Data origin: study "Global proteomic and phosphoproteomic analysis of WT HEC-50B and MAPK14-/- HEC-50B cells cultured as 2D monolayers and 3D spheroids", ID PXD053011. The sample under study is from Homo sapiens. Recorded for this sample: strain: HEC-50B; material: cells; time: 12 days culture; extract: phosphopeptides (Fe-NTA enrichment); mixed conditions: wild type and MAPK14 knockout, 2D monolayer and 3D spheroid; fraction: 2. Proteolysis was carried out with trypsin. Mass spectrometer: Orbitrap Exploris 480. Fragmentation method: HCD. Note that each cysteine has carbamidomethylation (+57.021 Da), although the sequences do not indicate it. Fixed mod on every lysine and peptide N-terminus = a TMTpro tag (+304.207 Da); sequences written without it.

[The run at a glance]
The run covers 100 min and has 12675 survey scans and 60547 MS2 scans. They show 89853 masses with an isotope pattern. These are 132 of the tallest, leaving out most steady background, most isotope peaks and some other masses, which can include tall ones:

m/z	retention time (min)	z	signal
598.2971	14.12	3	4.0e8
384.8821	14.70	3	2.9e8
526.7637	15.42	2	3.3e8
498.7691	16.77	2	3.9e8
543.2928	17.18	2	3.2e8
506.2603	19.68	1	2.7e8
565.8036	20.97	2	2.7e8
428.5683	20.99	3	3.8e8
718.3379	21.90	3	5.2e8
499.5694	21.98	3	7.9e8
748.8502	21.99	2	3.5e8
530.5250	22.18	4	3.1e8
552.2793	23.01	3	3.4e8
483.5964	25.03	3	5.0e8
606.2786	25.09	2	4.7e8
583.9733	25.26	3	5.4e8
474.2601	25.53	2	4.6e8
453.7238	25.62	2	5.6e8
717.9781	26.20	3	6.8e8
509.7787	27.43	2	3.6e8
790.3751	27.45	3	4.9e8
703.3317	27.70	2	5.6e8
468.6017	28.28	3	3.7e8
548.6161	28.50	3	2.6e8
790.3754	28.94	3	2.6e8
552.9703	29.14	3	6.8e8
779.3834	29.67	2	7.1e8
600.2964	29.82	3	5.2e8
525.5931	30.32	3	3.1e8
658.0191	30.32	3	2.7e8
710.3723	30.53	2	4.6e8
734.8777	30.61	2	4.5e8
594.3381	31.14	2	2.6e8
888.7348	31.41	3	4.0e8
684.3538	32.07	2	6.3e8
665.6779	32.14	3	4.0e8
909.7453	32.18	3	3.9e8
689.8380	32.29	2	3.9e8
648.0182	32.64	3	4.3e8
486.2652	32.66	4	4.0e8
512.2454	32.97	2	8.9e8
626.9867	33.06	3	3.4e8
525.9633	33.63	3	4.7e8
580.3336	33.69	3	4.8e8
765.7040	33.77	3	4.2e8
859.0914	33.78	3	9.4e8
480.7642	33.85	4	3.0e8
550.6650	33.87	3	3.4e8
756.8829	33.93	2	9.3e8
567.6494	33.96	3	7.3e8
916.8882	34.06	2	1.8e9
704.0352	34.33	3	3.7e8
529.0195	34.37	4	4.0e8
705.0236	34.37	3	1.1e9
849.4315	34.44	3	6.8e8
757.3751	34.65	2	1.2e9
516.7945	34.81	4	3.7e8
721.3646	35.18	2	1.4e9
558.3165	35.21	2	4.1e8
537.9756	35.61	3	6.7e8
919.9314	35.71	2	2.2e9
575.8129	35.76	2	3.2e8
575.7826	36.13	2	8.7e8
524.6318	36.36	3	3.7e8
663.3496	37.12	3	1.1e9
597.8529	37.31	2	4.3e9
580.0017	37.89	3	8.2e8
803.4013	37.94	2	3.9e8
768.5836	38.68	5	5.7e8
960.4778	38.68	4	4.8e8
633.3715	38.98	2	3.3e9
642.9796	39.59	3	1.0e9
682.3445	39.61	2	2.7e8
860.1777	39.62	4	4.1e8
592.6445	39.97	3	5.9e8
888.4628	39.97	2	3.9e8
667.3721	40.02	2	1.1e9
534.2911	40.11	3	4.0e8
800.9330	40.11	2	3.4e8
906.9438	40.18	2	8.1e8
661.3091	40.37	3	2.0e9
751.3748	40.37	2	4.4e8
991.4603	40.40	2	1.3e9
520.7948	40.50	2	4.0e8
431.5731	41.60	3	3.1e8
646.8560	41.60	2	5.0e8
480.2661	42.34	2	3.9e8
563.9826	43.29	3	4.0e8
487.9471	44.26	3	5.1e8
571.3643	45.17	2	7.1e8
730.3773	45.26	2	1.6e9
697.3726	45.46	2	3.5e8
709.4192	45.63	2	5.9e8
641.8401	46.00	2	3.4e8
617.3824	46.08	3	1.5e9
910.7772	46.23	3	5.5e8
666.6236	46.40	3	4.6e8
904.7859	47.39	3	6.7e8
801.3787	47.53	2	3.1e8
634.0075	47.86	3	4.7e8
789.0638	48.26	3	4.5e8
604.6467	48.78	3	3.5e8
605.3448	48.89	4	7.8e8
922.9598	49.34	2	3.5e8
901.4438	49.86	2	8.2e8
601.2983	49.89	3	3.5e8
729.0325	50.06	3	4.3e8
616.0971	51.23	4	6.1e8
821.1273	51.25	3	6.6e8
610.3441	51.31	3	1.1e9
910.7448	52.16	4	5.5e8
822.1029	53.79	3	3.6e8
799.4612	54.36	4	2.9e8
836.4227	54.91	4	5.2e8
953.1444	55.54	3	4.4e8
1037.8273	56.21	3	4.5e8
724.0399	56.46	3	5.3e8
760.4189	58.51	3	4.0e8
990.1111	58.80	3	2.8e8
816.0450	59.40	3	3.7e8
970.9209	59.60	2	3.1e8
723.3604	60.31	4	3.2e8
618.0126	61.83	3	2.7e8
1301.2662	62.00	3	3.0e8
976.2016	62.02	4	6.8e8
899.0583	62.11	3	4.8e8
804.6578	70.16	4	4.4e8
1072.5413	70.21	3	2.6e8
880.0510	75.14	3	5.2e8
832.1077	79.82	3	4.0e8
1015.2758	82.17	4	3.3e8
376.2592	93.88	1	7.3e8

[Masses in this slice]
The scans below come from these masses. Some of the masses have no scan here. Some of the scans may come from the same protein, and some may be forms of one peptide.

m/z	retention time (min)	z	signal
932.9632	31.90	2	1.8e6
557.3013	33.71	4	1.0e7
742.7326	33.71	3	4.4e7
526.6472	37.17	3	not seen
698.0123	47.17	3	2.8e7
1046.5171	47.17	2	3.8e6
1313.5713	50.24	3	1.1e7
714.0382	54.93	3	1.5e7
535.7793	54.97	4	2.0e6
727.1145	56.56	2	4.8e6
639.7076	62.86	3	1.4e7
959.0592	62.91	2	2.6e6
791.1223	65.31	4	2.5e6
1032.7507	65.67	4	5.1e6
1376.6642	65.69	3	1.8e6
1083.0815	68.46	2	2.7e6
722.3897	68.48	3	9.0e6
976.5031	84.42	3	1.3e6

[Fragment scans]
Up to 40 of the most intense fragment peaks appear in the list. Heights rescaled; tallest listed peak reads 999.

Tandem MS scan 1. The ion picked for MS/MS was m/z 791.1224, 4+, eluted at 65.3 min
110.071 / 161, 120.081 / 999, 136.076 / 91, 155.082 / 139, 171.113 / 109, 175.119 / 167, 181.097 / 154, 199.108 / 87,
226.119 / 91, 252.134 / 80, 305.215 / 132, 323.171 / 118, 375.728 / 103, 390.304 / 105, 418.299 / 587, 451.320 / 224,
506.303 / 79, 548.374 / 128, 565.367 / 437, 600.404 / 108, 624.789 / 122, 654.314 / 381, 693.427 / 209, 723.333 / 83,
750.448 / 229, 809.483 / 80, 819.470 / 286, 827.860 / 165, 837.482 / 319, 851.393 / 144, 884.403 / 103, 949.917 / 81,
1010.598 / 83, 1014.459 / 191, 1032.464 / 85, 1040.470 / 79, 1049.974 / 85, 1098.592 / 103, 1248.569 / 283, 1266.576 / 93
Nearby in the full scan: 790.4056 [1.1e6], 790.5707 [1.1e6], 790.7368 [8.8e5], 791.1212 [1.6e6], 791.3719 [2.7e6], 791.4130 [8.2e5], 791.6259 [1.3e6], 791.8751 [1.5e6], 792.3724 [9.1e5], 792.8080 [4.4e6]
Plausible peptides: {"IFQGSFGGPTLYENPHYQS(ph)PNMHR": "near certain"}
Marked peaks:
immonium H: 110.07
immonium F: 120.08
immonium Y: 136.08
internal GP: 155.08
internal PT-28: 171.11
y1: 175.12
internal PT-18: 181.10
internal PT: 199.11
cleaved tag: 305.22
a1: 390.30
b1: 418.30
b2: 565.37
y10-98(2+): 624.79
y5: 654.31
b3: 693.43
y6-98: 723.33
b4: 750.45
a5: 809.48
b5-18: 819.47
y13-98(2+): 827.86
b5: 837.48
y7-98: 851.39
y14-98(2+): 884.40
y8-98: 1014.46
y18-98(2+): 1040.47
b8: 1098.59
y10-98: 1248.57

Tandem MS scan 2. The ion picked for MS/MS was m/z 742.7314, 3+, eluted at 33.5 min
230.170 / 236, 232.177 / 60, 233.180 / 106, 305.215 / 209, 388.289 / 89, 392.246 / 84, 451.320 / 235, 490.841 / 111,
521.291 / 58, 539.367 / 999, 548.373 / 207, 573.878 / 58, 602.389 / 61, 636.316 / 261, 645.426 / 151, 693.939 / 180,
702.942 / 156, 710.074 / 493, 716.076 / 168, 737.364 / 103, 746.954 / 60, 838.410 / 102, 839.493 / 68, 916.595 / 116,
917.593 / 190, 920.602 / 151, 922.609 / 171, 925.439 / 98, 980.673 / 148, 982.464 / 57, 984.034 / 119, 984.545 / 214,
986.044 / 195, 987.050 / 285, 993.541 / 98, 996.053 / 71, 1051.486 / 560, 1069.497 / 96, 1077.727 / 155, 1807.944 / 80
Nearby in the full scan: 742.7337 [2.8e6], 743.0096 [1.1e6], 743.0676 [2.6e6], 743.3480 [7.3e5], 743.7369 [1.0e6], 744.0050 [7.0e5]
Plausible peptides: {"SEDTTSGS(ph)PPKK": "near certain"}
Marked peaks:
cleaved tag: 305.22
b1: 392.25
y1: 451.32
y3(2+): 490.84
b2: 521.29
y4(2+): 539.37
y5-98(2+): 573.88
y6-98(2+): 602.39
b3: 636.32
precursor-98(3+): 710.07
b4: 737.36
y9-98(2+): 746.95
b5: 838.41
b6: 925.44
y3: 980.67
b7: 982.46
b8-98: 1051.49
y4: 1077.73

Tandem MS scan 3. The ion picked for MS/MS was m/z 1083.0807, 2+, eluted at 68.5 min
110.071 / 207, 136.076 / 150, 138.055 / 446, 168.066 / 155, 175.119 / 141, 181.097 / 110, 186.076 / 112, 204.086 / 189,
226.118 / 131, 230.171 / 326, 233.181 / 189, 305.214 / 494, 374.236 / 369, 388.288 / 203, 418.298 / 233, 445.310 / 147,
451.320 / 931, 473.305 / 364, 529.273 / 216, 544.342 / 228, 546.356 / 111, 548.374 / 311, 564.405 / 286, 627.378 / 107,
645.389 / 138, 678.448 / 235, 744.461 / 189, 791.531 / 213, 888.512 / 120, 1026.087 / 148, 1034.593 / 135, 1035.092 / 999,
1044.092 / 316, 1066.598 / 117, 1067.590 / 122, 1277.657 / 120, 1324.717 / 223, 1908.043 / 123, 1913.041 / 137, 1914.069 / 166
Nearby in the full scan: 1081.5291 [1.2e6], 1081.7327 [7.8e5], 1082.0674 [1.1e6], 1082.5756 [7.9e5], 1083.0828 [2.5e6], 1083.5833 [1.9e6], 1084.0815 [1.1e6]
Plausible peptides: {"S(ph)VATVGSICDLNLK": "near certain"}
Marked peaks:
cleaved tag: 305.21
y1: 451.32
b2-98: 473.31
b3-98: 544.34
y2: 564.41
b4-98: 645.39
y3: 678.45
b5-98: 744.46
y4: 791.53
b7-98: 888.51
y6: 1066.60

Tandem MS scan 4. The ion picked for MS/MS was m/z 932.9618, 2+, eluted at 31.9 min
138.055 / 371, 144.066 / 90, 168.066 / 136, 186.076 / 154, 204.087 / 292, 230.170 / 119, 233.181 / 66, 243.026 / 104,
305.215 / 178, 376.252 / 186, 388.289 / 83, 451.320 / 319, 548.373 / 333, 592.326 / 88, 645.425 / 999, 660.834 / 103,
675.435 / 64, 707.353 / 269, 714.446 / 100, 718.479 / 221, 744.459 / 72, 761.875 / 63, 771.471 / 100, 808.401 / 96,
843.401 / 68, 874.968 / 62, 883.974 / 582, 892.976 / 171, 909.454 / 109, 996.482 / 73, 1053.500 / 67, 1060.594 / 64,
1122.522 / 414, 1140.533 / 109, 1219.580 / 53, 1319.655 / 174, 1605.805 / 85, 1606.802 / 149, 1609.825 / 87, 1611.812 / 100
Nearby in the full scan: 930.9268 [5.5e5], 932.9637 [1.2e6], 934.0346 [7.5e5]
Plausible peptides: {"ASEDTTSGS(ph)PPK": "near certain"}
Marked peaks:
cleaved tag: 305.22
b1: 376.25
y1: 451.32
y2: 548.37
b3: 592.33
y3: 645.43
b4: 707.35
y4-98: 714.45
y5-98: 771.47
b5: 808.40
precursor-98(2+): 883.97
b6: 909.45
b7: 996.48
b8: 1053.50
y8-98: 1060.59
b9-98: 1122.52
b10-98: 1219.58

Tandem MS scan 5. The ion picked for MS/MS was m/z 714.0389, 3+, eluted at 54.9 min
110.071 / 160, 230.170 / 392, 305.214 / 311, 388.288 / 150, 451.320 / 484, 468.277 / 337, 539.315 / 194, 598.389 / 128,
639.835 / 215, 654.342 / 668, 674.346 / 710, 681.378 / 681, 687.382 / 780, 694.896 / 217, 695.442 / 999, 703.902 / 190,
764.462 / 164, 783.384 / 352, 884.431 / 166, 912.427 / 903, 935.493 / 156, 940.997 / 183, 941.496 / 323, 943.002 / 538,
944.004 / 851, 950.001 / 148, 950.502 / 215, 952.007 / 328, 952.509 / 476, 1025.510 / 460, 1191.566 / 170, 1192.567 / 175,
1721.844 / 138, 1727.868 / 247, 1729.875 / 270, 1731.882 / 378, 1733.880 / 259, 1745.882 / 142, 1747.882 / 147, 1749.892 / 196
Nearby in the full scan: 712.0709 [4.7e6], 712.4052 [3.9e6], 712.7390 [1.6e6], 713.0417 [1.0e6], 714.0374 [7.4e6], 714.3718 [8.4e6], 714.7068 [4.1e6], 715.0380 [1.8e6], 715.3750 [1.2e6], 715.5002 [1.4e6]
Plausible peptides: {"YADEEIPRS(ph)PFK": "near certain"}
Marked peaks:
cleaved tag: 305.21
y1: 451.32
b1: 468.28
b2: 539.32
y2: 598.39
b8(2+): 639.84
b3: 654.34
b9-98(2+): 674.35
precursor-98(3+): 681.38
y9-98(2+): 694.90
y3: 695.44
y4-98: 764.46
b4: 783.38
a5: 884.43
b5: 912.43
b6: 1025.51

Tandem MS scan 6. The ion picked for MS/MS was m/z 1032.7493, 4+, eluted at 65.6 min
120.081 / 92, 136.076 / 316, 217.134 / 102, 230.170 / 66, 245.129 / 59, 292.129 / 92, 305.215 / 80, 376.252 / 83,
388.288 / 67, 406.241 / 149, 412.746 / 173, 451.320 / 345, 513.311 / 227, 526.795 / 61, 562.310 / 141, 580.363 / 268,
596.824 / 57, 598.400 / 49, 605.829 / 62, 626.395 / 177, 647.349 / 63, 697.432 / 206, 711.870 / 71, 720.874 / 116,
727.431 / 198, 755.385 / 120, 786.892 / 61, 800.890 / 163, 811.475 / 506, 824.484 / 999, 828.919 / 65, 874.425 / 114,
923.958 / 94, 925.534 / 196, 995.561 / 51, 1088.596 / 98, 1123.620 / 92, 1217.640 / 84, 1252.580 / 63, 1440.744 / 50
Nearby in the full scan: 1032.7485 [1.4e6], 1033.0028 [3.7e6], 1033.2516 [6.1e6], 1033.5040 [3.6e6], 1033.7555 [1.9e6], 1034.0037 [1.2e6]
Plausible peptides: {"AHIANPSGASTECFVTDNADGTYQVEYTPFEK": "near certain"}
Marked peaks:
immonium F: 120.08
immonium Y: 136.08
internal PF-28: 217.13
internal PF: 245.13
internal YQ: 292.13
cleaved tag: 305.22
b1: 376.25
b5(2+): 406.24
y4(2+): 412.75
y1: 451.32
b2: 513.31
b8(2+): 526.80
b9(2+): 562.31
y2: 580.36
b10-18(2+): 596.82
a3: 598.40
b10(2+): 605.83
b3: 626.40
b11-18(2+): 647.35
b4: 697.43
b12-18(2+): 711.87
b12(2+): 720.87
y3: 727.43
b13(2+): 800.89
b5: 811.48
y4: 824.48
b14(2+): 874.43
b15(2+): 923.96
y5: 925.53
b7: 995.56
y6: 1088.60
b9: 1123.62
y7: 1217.64
b22-17(2+): 1252.58
b12: 1440.74

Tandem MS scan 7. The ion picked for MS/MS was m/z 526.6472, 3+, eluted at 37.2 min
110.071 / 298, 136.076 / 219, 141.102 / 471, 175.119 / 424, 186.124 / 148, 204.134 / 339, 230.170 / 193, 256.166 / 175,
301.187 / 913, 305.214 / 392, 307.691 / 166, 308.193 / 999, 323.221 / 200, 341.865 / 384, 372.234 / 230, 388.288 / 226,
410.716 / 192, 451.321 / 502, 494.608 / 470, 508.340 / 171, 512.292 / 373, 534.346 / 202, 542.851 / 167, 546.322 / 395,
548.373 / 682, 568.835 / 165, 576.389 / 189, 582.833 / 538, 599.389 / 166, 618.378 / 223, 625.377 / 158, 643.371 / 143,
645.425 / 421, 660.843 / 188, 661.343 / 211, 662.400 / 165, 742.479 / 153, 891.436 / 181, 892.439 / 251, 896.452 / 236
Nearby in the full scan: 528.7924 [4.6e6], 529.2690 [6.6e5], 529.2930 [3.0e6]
Plausible peptides: {"NNFRPPPK": "toss-up"}
Marked peaks:
cleaved tag: 305.21
y1: 451.32
y2: 548.37
y3: 645.43
y4: 742.48

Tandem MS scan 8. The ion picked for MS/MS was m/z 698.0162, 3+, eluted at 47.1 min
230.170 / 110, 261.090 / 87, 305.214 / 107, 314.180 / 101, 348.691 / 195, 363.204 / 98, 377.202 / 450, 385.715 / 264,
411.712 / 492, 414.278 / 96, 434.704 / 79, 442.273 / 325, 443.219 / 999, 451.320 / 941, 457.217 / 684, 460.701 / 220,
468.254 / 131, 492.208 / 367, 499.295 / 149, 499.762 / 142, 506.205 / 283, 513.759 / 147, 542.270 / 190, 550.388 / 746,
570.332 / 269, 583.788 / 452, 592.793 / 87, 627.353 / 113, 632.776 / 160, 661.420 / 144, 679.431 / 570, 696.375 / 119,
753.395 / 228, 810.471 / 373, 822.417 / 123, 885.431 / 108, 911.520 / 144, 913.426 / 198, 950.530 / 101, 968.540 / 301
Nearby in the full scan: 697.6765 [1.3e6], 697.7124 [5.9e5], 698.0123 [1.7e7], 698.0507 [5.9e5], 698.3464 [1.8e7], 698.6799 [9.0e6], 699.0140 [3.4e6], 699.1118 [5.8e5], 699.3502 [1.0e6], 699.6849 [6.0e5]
Plausible peptides: {"HGAGS(ph)GCLGTMEVK": "very likely"}
Marked peaks:
internal ME: 261.09
cleaved tag: 305.21
b4(2+): 314.18
b5-98(2+): 348.69
b6-98(2+): 377.20
a1: 414.28
b1: 442.27
y1: 451.32
b7-98(2+): 457.22
b2: 499.30
b7(2+): 506.21
b8-98(2+): 513.76
b9-98(2+): 542.27
y2: 550.39
b3: 570.33
b10-98(2+): 592.79
b4: 627.35
b10-18(2+): 632.78
y3-18: 661.42
y3: 679.43
b5-98: 696.38
b6-98: 753.40
y4: 810.47
y5: 911.52
b7-98: 913.43
y6-18: 950.53
y6: 968.54

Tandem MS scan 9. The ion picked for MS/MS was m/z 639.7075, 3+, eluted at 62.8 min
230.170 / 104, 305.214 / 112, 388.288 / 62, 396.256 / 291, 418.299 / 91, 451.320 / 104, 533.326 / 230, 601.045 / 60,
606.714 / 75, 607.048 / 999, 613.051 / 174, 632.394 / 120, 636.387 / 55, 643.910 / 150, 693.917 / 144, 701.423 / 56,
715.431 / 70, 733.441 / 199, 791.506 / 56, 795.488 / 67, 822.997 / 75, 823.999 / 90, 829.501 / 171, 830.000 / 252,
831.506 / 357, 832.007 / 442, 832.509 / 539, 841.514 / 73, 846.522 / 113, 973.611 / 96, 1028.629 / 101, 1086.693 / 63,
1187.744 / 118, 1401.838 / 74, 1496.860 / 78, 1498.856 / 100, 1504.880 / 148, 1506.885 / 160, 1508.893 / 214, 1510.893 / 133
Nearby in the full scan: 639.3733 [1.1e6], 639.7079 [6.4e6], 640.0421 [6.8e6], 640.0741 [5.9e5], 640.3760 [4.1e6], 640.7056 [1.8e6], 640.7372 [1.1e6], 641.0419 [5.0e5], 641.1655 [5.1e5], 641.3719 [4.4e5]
Plausible peptides: {"LDVTILS(ph)PSRK": "near certain"}
Marked peaks:
cleaved tag: 305.21
y4(2+): 396.26
b1: 418.30
y1: 451.32
b2: 533.33
precursor-98(3+): 607.05
b3: 632.39
y9-98(2+): 643.91
y10-98(2+): 701.42
b4-18: 715.43
b4: 733.44
y4: 791.51
b5: 846.52
y6-98: 973.61
b7-98: 1028.63
y7-98: 1086.69
y8-98: 1187.74
y10-98: 1401.84

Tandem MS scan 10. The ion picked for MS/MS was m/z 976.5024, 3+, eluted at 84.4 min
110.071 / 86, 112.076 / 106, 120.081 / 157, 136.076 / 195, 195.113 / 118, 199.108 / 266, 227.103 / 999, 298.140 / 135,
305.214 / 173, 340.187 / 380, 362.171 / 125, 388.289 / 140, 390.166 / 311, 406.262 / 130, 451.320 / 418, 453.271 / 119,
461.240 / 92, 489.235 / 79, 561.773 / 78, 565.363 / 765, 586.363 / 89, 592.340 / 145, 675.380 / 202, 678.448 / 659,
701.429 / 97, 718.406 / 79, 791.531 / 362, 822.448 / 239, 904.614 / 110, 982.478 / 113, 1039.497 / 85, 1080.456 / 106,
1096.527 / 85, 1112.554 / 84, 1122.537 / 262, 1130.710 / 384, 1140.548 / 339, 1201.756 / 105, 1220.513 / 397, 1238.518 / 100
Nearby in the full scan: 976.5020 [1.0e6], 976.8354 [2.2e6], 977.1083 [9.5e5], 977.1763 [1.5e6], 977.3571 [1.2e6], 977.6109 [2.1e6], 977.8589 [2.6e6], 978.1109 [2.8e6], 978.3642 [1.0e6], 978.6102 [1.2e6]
Plausible peptides: {"TWT(ph)FCGTPEYVAPEIILNK": "near certain"}
Marked peaks:
immonium F: 120.08
immonium Y: 136.08
internal TP: 199.11
internal PE: 227.10
internal APE: 298.14
cleaved tag: 305.21
internal PEI: 340.19
internal PEY: 390.17
b1: 406.26
y1: 451.32
internal PEII: 453.27
internal PEYV: 489.24
y2: 565.36
b2: 592.34
b3-98: 675.38
y3: 678.45
y4: 791.53
b4-98: 822.45
y5: 904.61
b5-98: 982.48
b6-98: 1039.50
b5: 1080.46
y7: 1130.71
b7-98: 1140.55
y8: 1201.76
b7-18: 1220.51
b7: 1238.52

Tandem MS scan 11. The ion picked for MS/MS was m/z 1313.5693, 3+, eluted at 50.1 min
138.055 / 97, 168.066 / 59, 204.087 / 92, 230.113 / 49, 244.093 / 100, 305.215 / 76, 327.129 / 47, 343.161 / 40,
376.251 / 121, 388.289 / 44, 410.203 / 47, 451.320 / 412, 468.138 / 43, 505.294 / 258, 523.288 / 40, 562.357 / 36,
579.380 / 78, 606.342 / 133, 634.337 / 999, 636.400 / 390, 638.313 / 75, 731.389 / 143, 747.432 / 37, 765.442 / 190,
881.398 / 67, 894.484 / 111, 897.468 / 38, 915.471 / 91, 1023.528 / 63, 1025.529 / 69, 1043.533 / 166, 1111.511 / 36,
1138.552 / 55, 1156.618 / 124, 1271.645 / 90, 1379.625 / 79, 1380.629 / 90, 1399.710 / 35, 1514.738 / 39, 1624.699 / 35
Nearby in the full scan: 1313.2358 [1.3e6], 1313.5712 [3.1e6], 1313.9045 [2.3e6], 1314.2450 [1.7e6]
Plausible peptides: {"AEEPPSQLDQDTQVQDMDEGS(ph)DDEEEGQK at M+1": "very likely", "AEEPPSQLDQDT(ph)QVQDMDEGSDDEEEGQK at M+1": "long shot"}
The peaks do not settle the modification site.
Marked peaks (top candidate):
internal TQ: 230.11
internal DQ: 244.09
cleaved tag: 305.22
internal VQD: 343.16
b1: 376.25
internal PPSQ: 410.20
y1: 451.32
b2: 505.29
internal PPSQL: 523.29
y2-17: 562.36
y2: 579.38
a3: 606.34
b3: 634.34
y3: 636.40
internal PPSQLD: 638.31
b4: 731.39
y4-18: 747.43
y4: 765.44
y5: 894.48
b6-18: 897.47
b6: 915.47
y6: 1023.53
b7-18: 1025.53
b7: 1043.53
y7: 1138.55
b8: 1156.62
b9: 1271.65
y10-98: 1379.63
y10-98 iso1: 1380.63
b10: 1399.71
b11: 1514.74

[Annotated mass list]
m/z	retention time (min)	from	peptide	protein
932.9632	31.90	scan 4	ASEDTTSGS(ph)PPK	API5
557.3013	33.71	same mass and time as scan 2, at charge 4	SEDTTSGS(ph)PPKK	API5
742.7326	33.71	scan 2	SEDTTSGS(ph)PPKK	API5
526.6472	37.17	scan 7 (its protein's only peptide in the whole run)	NNFRPPPK (uncertain)	DIMT1, if the peptide is right (rests on one peptide)
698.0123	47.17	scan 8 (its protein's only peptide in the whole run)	HGAGS(ph)GCLGTMEVK	PARD6B (rests on one peptide)
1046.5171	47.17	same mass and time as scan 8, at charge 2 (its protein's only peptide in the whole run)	HGAGS(ph)GCLGTMEVK	PARD6B (rests on one peptide)
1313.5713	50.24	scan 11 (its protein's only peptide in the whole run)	AEEPPSQLDQDTQVQDMDEGS(ph)DDEEEGQK at M+1 (site uncertain)	SF3A1 (rests on one peptide)
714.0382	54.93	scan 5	YADEEIPRS(ph)PFK	FLNB
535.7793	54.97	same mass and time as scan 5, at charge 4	YADEEIPRS(ph)PFK	FLNB
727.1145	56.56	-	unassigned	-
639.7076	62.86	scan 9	LDVTILS(ph)PSRK	FLNB
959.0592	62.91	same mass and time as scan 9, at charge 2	LDVTILS(ph)PSRK	FLNB
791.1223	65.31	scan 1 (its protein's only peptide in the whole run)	IFQGSFGGPTLYENPHYQS(ph)PNMHR	BRIX1 (rests on one peptide)
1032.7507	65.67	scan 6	AHIANPSGASTECFVTDNADGTYQVEYTPFEK	FLNB
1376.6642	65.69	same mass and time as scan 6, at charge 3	AHIANPSGASTECFVTDNADGTYQVEYTPFEK	FLNB
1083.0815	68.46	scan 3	S(ph)VATVGSICDLNLK	FLNB
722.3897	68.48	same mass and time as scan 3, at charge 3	S(ph)VATVGSICDLNLK	FLNB
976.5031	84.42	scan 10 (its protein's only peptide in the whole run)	TWT(ph)FCGTPEYVAPEIILNK	PRKG1 (rests on one peptide)

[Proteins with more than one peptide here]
- Scans 2 and 4: 2 peptides of Apoptosis inhibitor 5 (API5, Q9BZZ5). These scans cover residues 456-468 of its 524 residues.
- Scans 3, 5, 6 and 9: 4 peptides of Filamin-B (FLNB, O75369). These scans cover residues 977-987, 1268-1299, 1497-1508 and 2107-2120 of its 2602 residues.